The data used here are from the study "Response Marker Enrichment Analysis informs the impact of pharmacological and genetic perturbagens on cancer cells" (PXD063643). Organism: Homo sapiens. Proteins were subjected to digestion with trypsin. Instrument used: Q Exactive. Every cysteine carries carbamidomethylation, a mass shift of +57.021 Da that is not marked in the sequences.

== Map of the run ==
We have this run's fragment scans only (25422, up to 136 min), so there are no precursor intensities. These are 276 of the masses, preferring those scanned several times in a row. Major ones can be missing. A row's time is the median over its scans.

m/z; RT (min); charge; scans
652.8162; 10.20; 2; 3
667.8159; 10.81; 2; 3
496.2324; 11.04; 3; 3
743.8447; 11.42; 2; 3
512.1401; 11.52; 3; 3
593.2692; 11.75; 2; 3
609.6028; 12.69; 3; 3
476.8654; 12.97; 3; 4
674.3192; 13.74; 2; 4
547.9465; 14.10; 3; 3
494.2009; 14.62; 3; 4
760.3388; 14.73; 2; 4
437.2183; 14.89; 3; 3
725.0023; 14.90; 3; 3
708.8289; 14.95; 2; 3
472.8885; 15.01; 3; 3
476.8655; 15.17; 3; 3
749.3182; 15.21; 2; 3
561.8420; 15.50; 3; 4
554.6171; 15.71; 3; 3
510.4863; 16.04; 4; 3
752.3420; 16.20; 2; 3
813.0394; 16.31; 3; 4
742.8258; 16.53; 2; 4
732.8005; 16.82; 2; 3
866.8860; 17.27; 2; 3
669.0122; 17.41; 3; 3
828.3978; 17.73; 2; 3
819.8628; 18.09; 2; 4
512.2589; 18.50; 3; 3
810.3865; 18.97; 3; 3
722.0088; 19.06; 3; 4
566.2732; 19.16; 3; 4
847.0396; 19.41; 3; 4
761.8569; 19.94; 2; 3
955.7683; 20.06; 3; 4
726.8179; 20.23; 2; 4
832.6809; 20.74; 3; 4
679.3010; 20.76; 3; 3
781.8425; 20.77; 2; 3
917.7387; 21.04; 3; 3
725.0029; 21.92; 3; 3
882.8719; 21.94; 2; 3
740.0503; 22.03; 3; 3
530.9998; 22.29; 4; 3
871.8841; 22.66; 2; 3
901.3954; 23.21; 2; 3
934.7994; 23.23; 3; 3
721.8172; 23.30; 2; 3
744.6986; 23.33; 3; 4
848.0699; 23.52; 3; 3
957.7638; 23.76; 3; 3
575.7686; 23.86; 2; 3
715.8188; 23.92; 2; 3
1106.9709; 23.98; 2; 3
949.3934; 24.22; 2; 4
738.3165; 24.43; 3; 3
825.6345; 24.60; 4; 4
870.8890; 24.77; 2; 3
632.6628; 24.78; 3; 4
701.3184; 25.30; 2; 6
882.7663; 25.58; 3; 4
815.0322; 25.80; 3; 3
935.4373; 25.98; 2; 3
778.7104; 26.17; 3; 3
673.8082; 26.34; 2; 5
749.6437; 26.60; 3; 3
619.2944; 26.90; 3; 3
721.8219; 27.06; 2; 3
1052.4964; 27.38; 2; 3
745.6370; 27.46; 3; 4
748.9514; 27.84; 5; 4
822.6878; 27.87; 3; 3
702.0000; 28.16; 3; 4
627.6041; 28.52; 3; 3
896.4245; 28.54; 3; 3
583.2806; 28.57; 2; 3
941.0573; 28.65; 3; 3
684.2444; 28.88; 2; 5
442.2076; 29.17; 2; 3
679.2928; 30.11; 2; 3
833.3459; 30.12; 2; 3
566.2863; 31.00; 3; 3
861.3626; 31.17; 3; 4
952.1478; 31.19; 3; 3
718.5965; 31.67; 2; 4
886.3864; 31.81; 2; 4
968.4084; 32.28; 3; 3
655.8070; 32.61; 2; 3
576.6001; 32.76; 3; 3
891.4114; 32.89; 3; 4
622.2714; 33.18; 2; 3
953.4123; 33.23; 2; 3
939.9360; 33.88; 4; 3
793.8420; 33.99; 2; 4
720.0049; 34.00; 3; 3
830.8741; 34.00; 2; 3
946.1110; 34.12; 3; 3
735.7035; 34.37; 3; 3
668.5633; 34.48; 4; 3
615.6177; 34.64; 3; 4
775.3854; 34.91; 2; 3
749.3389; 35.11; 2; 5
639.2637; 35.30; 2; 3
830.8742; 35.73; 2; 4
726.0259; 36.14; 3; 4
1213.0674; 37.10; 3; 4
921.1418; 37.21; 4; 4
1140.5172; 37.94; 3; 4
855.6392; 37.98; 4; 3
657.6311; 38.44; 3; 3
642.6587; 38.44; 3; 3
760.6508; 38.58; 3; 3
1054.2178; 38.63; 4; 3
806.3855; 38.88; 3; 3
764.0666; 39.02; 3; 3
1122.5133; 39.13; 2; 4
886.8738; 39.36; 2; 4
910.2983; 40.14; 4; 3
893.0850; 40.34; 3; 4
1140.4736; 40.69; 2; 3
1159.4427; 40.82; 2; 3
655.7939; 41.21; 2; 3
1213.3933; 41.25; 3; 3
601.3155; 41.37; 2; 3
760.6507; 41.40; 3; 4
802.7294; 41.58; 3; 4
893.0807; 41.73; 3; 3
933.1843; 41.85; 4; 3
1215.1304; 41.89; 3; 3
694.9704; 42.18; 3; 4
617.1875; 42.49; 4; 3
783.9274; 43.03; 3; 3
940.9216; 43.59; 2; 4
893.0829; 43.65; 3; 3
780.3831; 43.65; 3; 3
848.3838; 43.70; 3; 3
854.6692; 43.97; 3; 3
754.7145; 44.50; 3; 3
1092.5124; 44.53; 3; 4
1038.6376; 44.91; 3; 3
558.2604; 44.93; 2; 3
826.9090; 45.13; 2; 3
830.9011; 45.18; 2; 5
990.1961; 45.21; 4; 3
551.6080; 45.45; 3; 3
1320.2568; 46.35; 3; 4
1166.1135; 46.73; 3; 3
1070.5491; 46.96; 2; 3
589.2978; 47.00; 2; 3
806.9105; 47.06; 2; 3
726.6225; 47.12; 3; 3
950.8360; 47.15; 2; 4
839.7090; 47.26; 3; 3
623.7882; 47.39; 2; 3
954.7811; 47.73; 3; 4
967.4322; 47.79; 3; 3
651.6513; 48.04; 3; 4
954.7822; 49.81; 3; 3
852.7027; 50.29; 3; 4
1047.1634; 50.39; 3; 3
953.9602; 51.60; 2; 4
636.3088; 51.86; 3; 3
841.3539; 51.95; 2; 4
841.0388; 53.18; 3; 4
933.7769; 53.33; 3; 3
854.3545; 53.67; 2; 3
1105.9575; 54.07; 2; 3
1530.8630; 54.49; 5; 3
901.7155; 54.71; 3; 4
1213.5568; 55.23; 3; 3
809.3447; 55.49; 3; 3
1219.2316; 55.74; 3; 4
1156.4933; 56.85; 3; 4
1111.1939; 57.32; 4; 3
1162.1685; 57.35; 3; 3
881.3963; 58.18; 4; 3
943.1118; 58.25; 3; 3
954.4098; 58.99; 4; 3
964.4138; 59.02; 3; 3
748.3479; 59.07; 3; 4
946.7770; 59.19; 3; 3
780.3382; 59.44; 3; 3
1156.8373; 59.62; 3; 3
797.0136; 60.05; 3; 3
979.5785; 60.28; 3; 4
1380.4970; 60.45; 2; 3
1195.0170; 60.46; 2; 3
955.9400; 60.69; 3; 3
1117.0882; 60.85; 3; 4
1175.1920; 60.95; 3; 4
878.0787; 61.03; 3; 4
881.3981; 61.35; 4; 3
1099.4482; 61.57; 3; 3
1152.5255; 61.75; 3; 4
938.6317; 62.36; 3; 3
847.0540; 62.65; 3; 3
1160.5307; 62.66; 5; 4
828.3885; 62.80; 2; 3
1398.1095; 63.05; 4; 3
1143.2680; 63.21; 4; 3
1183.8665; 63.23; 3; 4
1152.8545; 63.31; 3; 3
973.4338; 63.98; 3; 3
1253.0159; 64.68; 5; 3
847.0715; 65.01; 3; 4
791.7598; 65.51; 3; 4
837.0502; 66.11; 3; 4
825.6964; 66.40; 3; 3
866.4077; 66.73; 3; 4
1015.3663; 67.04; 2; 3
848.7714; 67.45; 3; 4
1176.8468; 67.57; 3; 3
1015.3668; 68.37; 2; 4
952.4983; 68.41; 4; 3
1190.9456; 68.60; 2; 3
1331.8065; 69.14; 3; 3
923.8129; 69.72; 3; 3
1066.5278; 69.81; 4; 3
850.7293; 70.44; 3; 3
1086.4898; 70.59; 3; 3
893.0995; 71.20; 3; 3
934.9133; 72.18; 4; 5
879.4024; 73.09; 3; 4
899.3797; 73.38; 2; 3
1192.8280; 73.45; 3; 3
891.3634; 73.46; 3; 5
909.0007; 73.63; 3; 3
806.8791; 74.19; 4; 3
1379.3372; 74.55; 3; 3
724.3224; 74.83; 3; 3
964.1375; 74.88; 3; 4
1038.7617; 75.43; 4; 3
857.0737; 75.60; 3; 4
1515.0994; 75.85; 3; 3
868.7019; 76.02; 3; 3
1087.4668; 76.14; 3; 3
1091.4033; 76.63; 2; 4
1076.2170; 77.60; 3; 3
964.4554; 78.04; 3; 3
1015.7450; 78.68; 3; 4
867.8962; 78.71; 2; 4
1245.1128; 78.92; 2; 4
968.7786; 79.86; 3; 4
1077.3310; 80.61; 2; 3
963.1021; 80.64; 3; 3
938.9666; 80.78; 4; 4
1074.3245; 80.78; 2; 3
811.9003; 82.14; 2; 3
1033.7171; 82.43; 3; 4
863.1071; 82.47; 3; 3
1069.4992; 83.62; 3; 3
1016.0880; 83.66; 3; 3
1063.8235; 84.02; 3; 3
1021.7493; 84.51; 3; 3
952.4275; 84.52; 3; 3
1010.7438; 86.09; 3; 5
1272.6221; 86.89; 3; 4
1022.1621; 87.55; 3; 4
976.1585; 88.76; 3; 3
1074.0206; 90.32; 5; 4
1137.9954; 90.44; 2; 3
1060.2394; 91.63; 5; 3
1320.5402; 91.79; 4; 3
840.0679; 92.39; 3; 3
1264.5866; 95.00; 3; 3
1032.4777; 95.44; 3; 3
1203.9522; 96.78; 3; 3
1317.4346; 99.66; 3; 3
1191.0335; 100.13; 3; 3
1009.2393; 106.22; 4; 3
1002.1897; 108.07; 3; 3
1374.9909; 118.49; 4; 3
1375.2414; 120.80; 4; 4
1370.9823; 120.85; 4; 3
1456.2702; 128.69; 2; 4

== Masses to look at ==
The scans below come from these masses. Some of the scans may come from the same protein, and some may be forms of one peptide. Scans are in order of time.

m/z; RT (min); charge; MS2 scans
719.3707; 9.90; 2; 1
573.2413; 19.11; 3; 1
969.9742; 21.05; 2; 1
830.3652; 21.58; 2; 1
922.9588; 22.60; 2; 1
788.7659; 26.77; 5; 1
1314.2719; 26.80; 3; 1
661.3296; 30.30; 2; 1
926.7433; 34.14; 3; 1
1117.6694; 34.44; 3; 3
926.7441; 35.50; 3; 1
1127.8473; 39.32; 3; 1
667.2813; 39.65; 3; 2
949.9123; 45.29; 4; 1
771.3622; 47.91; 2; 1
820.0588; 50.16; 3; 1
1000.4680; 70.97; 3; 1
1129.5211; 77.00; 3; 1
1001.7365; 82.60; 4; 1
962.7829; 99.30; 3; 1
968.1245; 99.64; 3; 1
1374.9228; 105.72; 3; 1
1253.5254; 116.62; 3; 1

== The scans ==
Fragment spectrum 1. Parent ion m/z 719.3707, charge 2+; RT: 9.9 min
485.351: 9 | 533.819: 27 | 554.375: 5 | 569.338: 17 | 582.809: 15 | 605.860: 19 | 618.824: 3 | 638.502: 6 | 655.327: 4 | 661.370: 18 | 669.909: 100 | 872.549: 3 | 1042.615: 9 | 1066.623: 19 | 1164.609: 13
Labelled peaks:
ion	m/z
y4	485.35
y10	1164.61
y10^2	582.81
y5-98	554.38
y10-98	1066.62
y10-98^2	533.82
y11-98^2	569.34
Possible sequences:
#1 TTAPTEGKS(ph)PLKK | highly likely, 85%
Source protein: RNA-binding protein 15 (RBM15, Q96T37)

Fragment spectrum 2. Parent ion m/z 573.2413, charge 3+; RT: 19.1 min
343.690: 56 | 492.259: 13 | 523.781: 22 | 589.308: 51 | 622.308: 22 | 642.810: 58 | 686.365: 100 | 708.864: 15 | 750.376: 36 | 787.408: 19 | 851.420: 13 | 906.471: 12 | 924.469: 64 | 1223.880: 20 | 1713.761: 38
Labelled peaks:
ion	m/z
y4	492.26
y5 +P	589.31
y6 +P	686.37
y6^2	343.69
y7 +T	787.41
y8 +H	924.47
y8-18	906.47
y12-98^2	642.81
Possible sequences:
#1 DGYGS(ph)PHHTPPYGPR | highly likely, 90%
Source protein: M-phase-specific PLK1-interacting protein (MPLKIP, Q8TAP9)

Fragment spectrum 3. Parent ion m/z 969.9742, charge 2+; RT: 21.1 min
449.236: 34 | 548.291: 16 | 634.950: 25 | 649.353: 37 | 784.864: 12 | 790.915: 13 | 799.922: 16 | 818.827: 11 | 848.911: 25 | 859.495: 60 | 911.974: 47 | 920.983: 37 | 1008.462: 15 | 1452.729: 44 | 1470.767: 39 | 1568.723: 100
Labelled peaks:
ion	m/z
y4	449.24
y6 +TV	649.35
y8 +PI	859.50
y14	1568.72
y14^2	784.86
y15^2 +K	848.91
y15-98^2	799.92
prec-98^2	920.98
Possible sequences:
#1 LEKPETQSS(ph)PITVQSSK | more likely than not, 65%
#2 LEKPETQS(ph)SPITVQSSK | less likely, 15%
#3 LEKPET(ph)QSSPITVQSSK | less likely, 5%
The fragments leave the site open.
Source protein: Integrator complex subunit 12 (INTS12, Q96CB8)

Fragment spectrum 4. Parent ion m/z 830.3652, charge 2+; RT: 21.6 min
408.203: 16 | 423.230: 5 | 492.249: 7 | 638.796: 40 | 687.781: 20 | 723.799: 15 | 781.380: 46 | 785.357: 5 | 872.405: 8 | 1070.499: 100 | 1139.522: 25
Labelled peaks:
ion	m/z
y4	408.20
y7 +FTE	785.36
y8 +S	872.41
y10 +PT	1070.50
y12^2 +HS(ph)	687.78
b4	423.23
y11-98	1139.52
y12-98^2	638.80
b5-98	492.25
prec-98^2	781.38
Possible sequences:
#1 TIAHS(ph)PTSFTESSSK | highly likely, 90%
Source protein: Histone-lysine N-methyltransferase 2A (KMT2A, Q03164)

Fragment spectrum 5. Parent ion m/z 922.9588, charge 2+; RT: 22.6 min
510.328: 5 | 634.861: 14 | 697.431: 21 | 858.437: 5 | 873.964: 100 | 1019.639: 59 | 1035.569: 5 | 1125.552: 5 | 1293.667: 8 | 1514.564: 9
Labelled peaks:
ion	m/z
y6	697.43
y9 +PPK	1019.64
y9^2	510.33
prec-98^2	873.96
Possible sequences:
#1 VGMADANS(ph)PPKPLSKPR | about even, 60%
Source protein: DNA (cytosine-5)-methyltransferase 1 (DNMT1, P26358), if the peptide is right

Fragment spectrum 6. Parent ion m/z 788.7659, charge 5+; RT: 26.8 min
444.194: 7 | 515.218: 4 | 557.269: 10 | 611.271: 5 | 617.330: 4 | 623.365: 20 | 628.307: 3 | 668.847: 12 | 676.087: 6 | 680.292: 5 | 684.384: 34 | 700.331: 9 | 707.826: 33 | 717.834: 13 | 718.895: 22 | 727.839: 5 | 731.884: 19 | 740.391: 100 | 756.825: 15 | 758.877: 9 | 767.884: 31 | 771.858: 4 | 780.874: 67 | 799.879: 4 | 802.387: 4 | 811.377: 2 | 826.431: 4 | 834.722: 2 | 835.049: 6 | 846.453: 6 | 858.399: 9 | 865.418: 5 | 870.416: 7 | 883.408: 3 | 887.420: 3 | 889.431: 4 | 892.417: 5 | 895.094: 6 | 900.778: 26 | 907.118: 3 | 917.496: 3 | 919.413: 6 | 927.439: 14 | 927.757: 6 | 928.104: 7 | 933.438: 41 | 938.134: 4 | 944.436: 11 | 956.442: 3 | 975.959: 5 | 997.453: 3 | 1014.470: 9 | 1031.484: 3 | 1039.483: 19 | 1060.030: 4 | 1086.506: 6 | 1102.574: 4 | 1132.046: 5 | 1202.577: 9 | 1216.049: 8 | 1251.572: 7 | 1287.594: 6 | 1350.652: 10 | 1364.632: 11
Labelled peaks:
ion	m/z
y5	623.37
y7 +PS(ph)	887.42
y8 +G	944.44
y10 +AA	1086.51
y13^2 +PHN	717.83
y17^2	919.41
y18^2 +L	975.96
y23^2	1216.05
y24^2 +A	1251.57
y24^3	834.72
y25^3 +A	858.40
y27^3 +PQ	933.44
b5	557.27
b6 +A	628.31
b10	1014.47
y8-98	846.45
y9-98	917.50
y9-18	997.45
y11-98	1102.57
y13-98^2	668.85
y17-98^2	870.42
y19-17^2	1031.48
y24-98^2	1202.58
y27-98^2	1350.65
b6-17	611.27
b9-17	883.41
y24^3 M+1	835.05
Possible sequences:
#1 NNSQIASGQNQPQAAAGSHQLSMGQPHNAAGPS(ph)PHTLR | highly likely, 90%
Source protein: Rho GTPase-activating protein 17 (ARHGAP17, Q68EM7)

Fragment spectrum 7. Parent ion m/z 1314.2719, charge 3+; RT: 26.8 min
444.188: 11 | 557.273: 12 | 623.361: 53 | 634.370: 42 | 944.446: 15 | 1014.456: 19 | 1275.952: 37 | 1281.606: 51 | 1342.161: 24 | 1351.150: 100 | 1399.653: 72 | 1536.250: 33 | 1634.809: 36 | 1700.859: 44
Labelled peaks:
ion	m/z
y5	623.36
y8 +GPS(ph)	944.45
y26^2	1351.15
y27^2 +P	1399.65
b4	444.19
b5 +I	557.27
b10	1014.46
Possible sequences:
#1 NNSQIASGQNQPQAAAGSHQLSMGQPHNAAGPS(ph)PHTLR via the M+1 peak | less likely, 35%
#2 NNSQIASGQNQPQAAAGSHQLSMGQPHN(deam)AAGPS(ph)PHTLR | less likely, 5%
#3 NNSQIASGQN(deam)QPQAAAGSHQLSMGQPHNAAGPS(ph)PHTLR | less likely, 5%
#4 NNSQIASGQNQ(deam)PQAAAGSHQLSMGQPHNAAGPS(ph)PHTLR | less likely, 5%
A deamidated peptide is hard to tell from a heavier isotope of the unmodified one.
Source protein: Rho GTPase-activating protein 17 (ARHGAP17, Q68EM7), if the peptide is right

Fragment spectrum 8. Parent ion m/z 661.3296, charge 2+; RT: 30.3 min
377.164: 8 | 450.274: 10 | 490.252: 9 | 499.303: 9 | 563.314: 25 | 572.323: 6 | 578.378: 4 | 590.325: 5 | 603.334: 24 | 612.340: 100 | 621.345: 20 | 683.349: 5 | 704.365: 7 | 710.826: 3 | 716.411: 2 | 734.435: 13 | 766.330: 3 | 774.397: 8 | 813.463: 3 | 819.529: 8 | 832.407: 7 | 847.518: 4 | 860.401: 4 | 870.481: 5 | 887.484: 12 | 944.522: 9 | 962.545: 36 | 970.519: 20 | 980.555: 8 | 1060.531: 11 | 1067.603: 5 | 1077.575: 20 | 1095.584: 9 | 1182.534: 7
Labelled peaks:
ion	m/z
y3 +DDK	377.16
y4 +L	490.25
y7 +GVQ	774.40
y8 +L	887.48
b7	832.41
b9 +LD	1060.53
y9-98	970.52
b4-98	450.27
b7-98	734.44
b8-98	847.52
b9-98	962.55
b10-98	1077.58
prec-98^2	612.34
Possible sequences:
#1 RPT(ph)LGVQLDDK | almost certain, 99%
Source protein: THO complex subunit 5 (THOC5, Q13769)

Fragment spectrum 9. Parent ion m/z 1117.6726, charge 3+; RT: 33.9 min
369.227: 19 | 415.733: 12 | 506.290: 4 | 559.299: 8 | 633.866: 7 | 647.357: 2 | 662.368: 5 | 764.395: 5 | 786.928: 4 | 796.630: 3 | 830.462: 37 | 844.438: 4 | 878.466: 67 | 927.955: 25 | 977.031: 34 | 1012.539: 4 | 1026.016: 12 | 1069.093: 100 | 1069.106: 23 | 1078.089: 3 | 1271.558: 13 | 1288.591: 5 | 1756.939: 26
Labelled peaks: no assignments
Possible sequences: no reliable match

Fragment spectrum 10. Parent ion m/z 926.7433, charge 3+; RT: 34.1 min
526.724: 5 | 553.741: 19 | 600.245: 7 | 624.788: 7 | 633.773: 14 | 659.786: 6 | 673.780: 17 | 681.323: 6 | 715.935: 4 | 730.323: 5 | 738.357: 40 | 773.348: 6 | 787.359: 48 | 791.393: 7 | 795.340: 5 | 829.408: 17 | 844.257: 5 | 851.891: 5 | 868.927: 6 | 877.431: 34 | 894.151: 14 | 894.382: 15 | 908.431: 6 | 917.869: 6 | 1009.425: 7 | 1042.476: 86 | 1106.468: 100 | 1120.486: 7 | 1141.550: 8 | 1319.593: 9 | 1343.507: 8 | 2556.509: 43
Labelled peaks:
ion	m/z
y8	894.38
y9 +D	1009.43
y10 +P	1106.47
y10^2	553.74
y12 +NV	1319.59
b10^2	600.25
b11^2 +F	673.78
b12^2 +L	730.32
b13^2 +N	787.36
y10-64	1042.48
y11-64	1141.55
b9-18^2	526.72
b11-98^2	624.79
b12-98^2	681.32
b13-98^2	738.36
Possible sequences:
#1 ARPPS(ph)EHNTEFLNVPDQGM(ox)AGMQR | about even, 45%
#2 ARPPS(ph)EHNTEFLNVPDQGMAGM(ox)QR | less likely, 25%
#3 ARPPSEHNT(ph)EFLNVPDQGM(ox)AGMQR | less likely, 20%
The fragments leave the site open.
Source protein: Unconventional myosin-If (MYO1F, O00160)

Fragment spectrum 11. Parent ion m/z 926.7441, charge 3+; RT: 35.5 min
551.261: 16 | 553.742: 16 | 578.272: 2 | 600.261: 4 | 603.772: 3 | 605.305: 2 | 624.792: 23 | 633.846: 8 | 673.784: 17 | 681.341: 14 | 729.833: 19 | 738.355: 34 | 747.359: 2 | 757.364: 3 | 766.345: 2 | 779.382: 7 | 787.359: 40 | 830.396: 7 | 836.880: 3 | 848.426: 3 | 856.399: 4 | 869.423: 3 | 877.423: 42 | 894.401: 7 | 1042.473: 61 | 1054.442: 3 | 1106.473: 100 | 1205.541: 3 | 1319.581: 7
Labelled peaks:
ion	m/z
y5	578.27
y7 +GM	766.35
y8 +Q	894.40
y10 +PD	1106.47
y10^2	553.74
y11 +V	1205.54
y12 +N	1319.58
b11^2	673.78
b13^2 +LN	787.36
b14^2 +V	836.88
y8-64	830.40
y10-64	1042.47
b7-98	757.36
b10-98^2	551.26
b11-98^2	624.79
b12-98^2	681.34
b13-98^2	738.36
Possible sequences:
#1 ARPPS(ph)EHNTEFLNVPDQGMAGM(ox)QR | about even, 60%
#2 ARPPSEHNT(ph)EFLNVPDQGMAGM(ox)QR | less likely, 20%
#3 ARPPS(ph)EHNTEFLNVPDQGM(ox)AGMQR | less likely, 5%
The fragments leave the site open.
Source protein: Unconventional myosin-If (MYO1F, O00160)

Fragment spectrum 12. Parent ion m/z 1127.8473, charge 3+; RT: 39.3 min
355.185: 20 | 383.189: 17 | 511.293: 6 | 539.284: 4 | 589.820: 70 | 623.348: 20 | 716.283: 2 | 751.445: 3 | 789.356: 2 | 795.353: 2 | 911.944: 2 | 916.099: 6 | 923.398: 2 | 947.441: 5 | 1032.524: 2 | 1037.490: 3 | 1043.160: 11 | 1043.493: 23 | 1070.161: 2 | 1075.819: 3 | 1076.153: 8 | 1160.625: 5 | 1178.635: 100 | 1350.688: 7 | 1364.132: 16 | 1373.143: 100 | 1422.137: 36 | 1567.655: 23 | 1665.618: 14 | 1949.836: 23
Labelled peaks:
ion	m/z
y5	623.35
y6 +K	751.45
y10	1178.64
y10^2	589.82
y12 +GD	1350.69
y17^2	911.94
y18^2 +A	947.44
y26^2	1422.14
y30^3	1075.82
b6	539.28
y10-18	1160.63
y26-98^2	1373.14
y30^3 M+1	1076.15
Possible sequences:
#1 GVPN(deam)GIPAEDS(ph)EQLASGQEAGDPGCLKPLHEK | about even, 60%
Source protein: Integrin alpha-L (ITGAL, P20701), if the peptide is right

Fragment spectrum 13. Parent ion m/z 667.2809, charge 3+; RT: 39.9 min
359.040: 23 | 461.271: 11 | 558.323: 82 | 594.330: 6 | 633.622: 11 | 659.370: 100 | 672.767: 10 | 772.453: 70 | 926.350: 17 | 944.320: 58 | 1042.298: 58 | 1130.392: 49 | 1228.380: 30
Labelled peaks:
ion	m/z
y4	461.27
y5 +P	558.32
y6 +T	659.37
y7 +I	772.45
b10	1042.30
b11 +W	1228.38
b10-98	944.32
b11-98	1130.39
b13-98^2	672.77
Possible sequences:
#1 KDDS(ph)DDDGGGWITPSNIK | highly likely, 90%
Source protein: RNA-binding protein NOB1 (NOB1, Q9ULX3)

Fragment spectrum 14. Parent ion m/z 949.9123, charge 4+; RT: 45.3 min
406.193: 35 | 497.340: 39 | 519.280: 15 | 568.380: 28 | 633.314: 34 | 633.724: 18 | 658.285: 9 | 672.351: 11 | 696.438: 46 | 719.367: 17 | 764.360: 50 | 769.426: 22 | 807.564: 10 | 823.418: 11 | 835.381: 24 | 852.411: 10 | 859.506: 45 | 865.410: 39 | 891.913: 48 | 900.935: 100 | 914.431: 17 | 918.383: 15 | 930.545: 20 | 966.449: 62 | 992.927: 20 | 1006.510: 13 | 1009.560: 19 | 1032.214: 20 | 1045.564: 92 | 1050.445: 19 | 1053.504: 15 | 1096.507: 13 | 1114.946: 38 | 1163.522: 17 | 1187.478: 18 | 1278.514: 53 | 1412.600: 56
Labelled peaks:
ion	m/z
y4	406.19
y5 +I	519.28
y6 +N	633.31
y7 +M	764.36
y8 +T	865.41
y9 +T	966.45
b5	497.34
b6 +A	568.38
b7 +Q	696.44
b8 +Y	859.51
b9 +A	930.55
b10 +D	1045.56
y12-98	1163.52
b13-17^2	672.35
Possible sequences:
#1 KAALLAQYADVTDEEDEADEKDDS(ph)GATTMNIGSDK | more likely than not, 65%
#2 KAALLAQYADVT(ph)DEEDEADEKDDSGATTMNIGSDK | less likely, 20%
The fragments leave the site open.
Source protein: Coiled-coil domain-containing protein 43 (CCDC43, Q96MW1)

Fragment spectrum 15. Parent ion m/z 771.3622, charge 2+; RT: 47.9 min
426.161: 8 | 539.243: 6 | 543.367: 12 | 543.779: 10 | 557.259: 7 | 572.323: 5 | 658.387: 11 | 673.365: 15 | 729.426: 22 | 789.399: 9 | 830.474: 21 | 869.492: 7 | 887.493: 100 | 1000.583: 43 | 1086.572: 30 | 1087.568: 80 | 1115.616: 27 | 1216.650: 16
Labelled peaks:
ion	m/z
y5	543.37
y6 +D	658.39
y7 +A	729.43
y8 +T	830.47
y9 +G	887.49
y10 +L	1000.58
y11 +D	1115.62
y12 +T	1216.65
y9-18	869.49
b6-98	557.26
Possible sequences:
#1 S(ph)ASTDLGTADVVLGR | more likely than not, 65%
#2 SAS(ph)TDLGTADVVLGR | less likely, 35%
The fragments leave the site open.
Source protein: R3H domain-containing protein 2 (R3HDM2, Q9Y2K5)

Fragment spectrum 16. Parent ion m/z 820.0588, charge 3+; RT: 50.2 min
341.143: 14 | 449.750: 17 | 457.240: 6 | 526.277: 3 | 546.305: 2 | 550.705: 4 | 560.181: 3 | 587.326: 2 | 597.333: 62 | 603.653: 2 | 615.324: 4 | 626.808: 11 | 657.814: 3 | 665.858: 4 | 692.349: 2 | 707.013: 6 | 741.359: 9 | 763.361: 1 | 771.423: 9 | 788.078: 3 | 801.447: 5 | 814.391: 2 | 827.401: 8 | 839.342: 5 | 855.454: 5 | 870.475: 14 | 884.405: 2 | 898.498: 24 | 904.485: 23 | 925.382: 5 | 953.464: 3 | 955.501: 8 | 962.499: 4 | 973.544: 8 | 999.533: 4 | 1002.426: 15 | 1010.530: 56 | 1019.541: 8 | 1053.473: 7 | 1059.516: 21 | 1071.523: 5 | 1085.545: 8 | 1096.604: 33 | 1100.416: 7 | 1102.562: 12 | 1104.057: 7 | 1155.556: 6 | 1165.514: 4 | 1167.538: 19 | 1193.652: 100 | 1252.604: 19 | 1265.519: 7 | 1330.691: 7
Labelled peaks:
ion	m/z
y7	801.45
y8 +P	898.50
y8^2	449.75
y9 +T	999.53
y10 +P	1096.60
y11 +P	1193.65
y11^2	597.33
y12 +H	1330.69
y12^2	665.86
y17^2	953.46
y19^2 +PD	1059.52
b4	341.14
b12	1265.52
y17-98^2	904.49
y19-98^2	1010.53
b12-98	1167.54
prec-17^3	814.39
Possible sequences:
#1 GPGEPDSPT(ph)PLHPPTPPILSTDR | about even, 45%
#2 GPGEPDS(ph)PTPLHPPTPPILSTDR | about even, 45%
The fragments leave the site open.
Source protein: Histone-lysine N-methyltransferase 2A (KMT2A, Q03164)

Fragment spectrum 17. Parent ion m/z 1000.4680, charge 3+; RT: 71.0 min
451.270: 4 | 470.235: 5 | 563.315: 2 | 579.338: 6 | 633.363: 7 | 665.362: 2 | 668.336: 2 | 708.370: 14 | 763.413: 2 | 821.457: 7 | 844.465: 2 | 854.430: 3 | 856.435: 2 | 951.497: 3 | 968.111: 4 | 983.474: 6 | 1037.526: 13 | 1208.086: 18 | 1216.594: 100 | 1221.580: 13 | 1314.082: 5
Labelled peaks:
ion	m/z
y3 +YLR	451.27
y5 +EQ	708.37
y6 +I	821.46
y8 +SE	1037.53
b4	470.24
b7 +PPV	763.41
b9 +ST	951.50
y10-98	1221.58
Possible sequences:
#1 ICPVPPVSTVTGDENIS(ph)DSEIEQYLR via the M+1 peak | more likely than not, 80%
#2 ICPVPPVSTVT(ph)GDENISDSEIEQYLR via the M+1 peak | less likely, 5%
The fragments leave the site open.
Source protein: Transcription factor IIIB 50 kDa subunit (BRF2, Q9HAW0)

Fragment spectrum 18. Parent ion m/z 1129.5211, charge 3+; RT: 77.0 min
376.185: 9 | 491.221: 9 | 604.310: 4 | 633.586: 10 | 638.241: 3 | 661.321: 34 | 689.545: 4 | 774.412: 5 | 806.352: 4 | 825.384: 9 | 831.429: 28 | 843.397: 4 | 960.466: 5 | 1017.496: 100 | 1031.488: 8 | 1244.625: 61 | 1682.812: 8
Labelled peaks:
ion	m/z
y4	491.22
y5 +L	604.31
y6 +G	661.32
y7 +L	774.41
y8 +G	831.43
y9 +E	960.47
y10 +G	1017.50
y12 +NL	1244.63
Possible sequences:
#1 NTPSM(ox)QALGES(ph)PESSSSELLNLGEGLGLDSNR via the M+1 peak | less likely, 35%
#2 NT(ph)PSM(ox)QALGESPESSSSELLNLGEGLGLDSNR via the M+1 peak | less likely, 15%
#3 NTPS(ph)M(ox)QALGESPESSSSELLNLGEGLGLDSNR via the M+1 peak | less likely, 10%
#4 NTPSM(ox)QALGESPESSSS(ph)ELLNLGEGLGLDSNR via the M+1 peak | less likely, 5%
The fragments leave the site open.
Source protein: Histone-lysine N-methyltransferase 2A (KMT2A, Q03164), if the peptide is right

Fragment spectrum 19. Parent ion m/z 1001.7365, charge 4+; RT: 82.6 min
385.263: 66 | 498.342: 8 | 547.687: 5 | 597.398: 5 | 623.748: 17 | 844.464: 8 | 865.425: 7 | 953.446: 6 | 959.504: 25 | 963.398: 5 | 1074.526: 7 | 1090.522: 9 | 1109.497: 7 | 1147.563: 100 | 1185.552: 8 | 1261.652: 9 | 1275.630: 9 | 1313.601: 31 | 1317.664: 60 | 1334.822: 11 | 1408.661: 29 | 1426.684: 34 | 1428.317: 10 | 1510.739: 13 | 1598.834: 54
Labelled peaks:
ion	m/z
y3 +PLR	385.26
y4 +I	498.34
y5 +V	597.40
y7 +SC	844.46
y8 +D	959.50
y9 +M	1090.52
y10 +G	1147.56
y12 +GI	1317.66
y15 +PAL	1598.83
b12	1185.55
b14 +AG	1313.60
b15 +L	1426.68
b15-18	1408.66
Possible sequences:
#1 GLVGGQEEASQEAGLPAGAGPS(ph)P(ox)TFPALGIGMDSCVIPLR via the M+1 peak | less likely, 30%
#2 GLVGGQEEASQEAGLPAGAGP(ox)S(ph)PTFPALGIGMDSCVIPLR via the M+1 peak | less likely, 30%
#3 GLVGGQEEASQEAGLP(ox)AGAGPS(ph)PTFPALGIGMDSCVIPLR via the M+1 peak | less likely, 30%
The fragments leave the site open.
Source protein: Selenide, water dikinase 2 (SEPHS2, Q99611)

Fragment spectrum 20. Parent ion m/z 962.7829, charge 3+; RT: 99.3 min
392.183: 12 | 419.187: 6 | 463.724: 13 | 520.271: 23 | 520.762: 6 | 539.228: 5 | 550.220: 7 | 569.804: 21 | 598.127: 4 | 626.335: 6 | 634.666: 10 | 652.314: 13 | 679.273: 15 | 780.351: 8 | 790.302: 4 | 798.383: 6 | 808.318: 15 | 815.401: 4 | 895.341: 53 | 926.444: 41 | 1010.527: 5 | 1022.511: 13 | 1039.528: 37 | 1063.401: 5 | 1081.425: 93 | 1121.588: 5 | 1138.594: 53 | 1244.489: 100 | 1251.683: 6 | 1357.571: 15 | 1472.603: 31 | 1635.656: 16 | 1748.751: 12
Labelled peaks:
ion	m/z
y3 +EDR	419.19
y4 +M	550.22
y5 +E	679.27
y6 +E	808.32
y7 +S	895.34
y8 +W	1081.43
y9 +Y	1244.49
y10 +I	1357.57
y11 +D	1472.60
y12 +Y	1635.66
y13 +L	1748.75
b7	798.38
b8 +Q	926.44
b9 +L	1039.53
b10 +V	1138.59
b11 +L	1251.68
y6-18	790.30
y8-18	1063.40
b5-17	539.23
b6-17	652.31
b9-17	1022.51
LYD internal	392.18
Possible sequences:
#1 QPGCLLEQLVLYDIYWSEEMEDR | almost certain, 99%
Source protein: Ribonuclease inhibitor (RNH1, P13489)

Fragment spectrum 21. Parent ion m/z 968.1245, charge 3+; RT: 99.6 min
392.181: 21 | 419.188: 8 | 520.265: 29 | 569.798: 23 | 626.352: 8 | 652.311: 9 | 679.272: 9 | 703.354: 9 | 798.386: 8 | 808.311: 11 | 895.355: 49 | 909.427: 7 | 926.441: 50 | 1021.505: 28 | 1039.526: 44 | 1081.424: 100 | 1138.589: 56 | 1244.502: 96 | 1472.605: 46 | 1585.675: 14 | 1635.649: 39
Against scan 20, this peptide measures about 16.02 Da heavier. Shared peaks include scan 20's b7, b8, b9, b10, y3, y5, y6 and y7.
Labelled peaks:
ion	m/z
y3 +EDR	419.19
y5 +EM	679.27
y6 +E	808.31
y7 +S	895.36
b7	798.39
b8 +Q	926.44
b9 +L	1039.53
b10 +V	1138.59
b6-17	652.31
b8-17	909.43
b9-18	1021.51
LYD internal	392.18
Possible sequences:
#1 QPGCLLEQLVLYDIYW(ox)SEEMEDR | more likely than not, 65%
#2 QP(ox)GCLLEQLVLYDIYWSEEMEDR | less likely, 20%
The fragments leave the site open.
Source protein: Ribonuclease inhibitor (RNH1, P13489)

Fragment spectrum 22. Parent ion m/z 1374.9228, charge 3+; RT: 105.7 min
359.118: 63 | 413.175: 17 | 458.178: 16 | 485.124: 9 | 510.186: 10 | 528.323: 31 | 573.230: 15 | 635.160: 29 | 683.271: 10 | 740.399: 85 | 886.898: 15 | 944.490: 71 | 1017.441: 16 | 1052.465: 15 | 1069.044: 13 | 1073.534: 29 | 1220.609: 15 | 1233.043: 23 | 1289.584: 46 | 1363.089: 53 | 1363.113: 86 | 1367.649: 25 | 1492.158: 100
Labelled peaks:
ion	m/z
y4	528.32
y6 +PD	740.40
y8 +GF	944.49
y9 +E	1073.53
y10 +F	1220.61
y11 +F	1367.65
y17^2	1052.47
y24^2	1492.16
b3 +DNE	359.12
Possible sequences:
#1 DNEVDFQEYCVFLSCIAMMCNEFFEGFPDKQPR | highly likely, 90%
Source protein: Protein S100-A4 (S100A4, P26447)

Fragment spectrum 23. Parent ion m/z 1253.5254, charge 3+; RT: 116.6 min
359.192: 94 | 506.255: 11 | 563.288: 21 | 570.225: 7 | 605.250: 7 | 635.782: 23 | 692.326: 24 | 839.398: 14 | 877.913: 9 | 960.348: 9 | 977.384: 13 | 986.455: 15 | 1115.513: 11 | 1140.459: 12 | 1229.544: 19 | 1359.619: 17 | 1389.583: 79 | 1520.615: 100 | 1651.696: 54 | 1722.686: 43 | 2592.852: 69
Labelled peaks:
ion	m/z
y3 +PDK	359.19
y4 +F	506.26
y5 +G	563.29
y6 +E	692.33
y7 +F	839.40
y8 +F	986.46
y9 +E	1115.51
y10 +N	1229.54
y11 +C	1389.58
y12 +M	1520.62
b8	977.38
b9 +Y	1140.46
b8-17	960.35
Possible sequences:
#1 DNEVDFQEYCVFLSCIAM(ox)MCNEFFEGFPDK via the M+1 peak | highly likely, 90%
Source protein: Protein S100-A4 (S100A4, P26447)

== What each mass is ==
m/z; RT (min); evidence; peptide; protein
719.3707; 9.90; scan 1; TTAPTEGKS(ph)PLKK; RBM15
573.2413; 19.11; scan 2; DGYGS(ph)PHHTPPYGPR; MPLKIP
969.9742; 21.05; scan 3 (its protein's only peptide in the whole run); LEKPETQSS(ph)PITVQSSK (site uncertain); INTS12 (rests on one peptide)
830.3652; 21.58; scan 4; TIAHS(ph)PTSFTESSSK; KMT2A
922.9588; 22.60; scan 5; VGMADANS(ph)PPKPLSKPR (uncertain); DNMT1, if the peptide is right
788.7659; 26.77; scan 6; NNSQIASGQNQPQAAAGSHQLSMGQPHNAAGPS(ph)PHTLR; ARHGAP17
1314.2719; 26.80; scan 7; NNSQIASGQNQPQAAAGSHQLSMGQPHNAAGPS(ph)PHTLR via the M+1 peak (only a guess); ARHGAP17, if the peptide is right
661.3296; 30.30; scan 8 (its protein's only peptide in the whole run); RPT(ph)LGVQLDDK; THOC5 (rests on one peptide)
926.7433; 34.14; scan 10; ARPPS(ph)EHNTEFLNVPDQGM(ox)AGMQR (site uncertain); MYO1F
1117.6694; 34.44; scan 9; unassigned; -
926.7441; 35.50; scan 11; ARPPS(ph)EHNTEFLNVPDQGMAGM(ox)QR (site uncertain); MYO1F
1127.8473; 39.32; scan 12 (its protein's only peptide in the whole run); GVPN(deam)GIPAEDS(ph)EQLASGQEAGDPGCLKPLHEK (uncertain); ITGAL, if the peptide is right (rests on one peptide)
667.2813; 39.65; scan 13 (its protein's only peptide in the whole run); KDDS(ph)DDDGGGWITPSNIK; NOB1 (rests on one peptide)
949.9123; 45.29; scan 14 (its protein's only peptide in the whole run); KAALLAQYADVTDEEDEADEKDDS(ph)GATTMNIGSDK (site uncertain); CCDC43 (rests on one peptide)
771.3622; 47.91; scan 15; S(ph)ASTDLGTADVVLGR (site uncertain); R3HDM2
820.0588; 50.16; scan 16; GPGEPDSPT(ph)PLHPPTPPILSTDR (site uncertain); KMT2A
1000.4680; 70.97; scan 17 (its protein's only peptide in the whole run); ICPVPPVSTVTGDENIS(ph)DSEIEQYLR via the M+1 peak (site uncertain); BRF2 (rests on one peptide)
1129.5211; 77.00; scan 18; NTPSM(ox)QALGES(ph)PESSSSELLNLGEGLGLDSNR via the M+1 peak (only a guess); KMT2A, if the peptide is right
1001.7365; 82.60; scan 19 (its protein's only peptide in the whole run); GLVGGQEEASQEAGLPAGAGPS(ph)P(ox)TFPALGIGMDSCVIPLR via the M+1 peak (site uncertain); SEPHS2 (rests on one peptide)
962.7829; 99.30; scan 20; QPGCLLEQLVLYDIYWSEEMEDR; RNH1
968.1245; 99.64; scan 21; QPGCLLEQLVLYDIYW(ox)SEEMEDR (site uncertain); RNH1
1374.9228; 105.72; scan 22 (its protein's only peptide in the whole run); DNEVDFQEYCVFLSCIAMMCNEFFEGFPDKQPR; S100A4 (rests on one peptide)
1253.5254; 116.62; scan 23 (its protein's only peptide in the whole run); DNEVDFQEYCVFLSCIAM(ox)MCNEFFEGFPDK via the M+1 peak; S100A4 (rests on one peptide)

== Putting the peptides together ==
- Scans 4 and 16: 2 peptides of Histone-lysine N-methyltransferase 2A (KMT2A, Q03164). These scans cover residues 1831-1853 and 2094-2108 of its 3969 residues. Scan 18 may belong here too.
- Scans 22 and 23: 2 peptides of Protein S100-A4 (S100A4, P26447). These scans cover residues 67-99 of its 101 residues.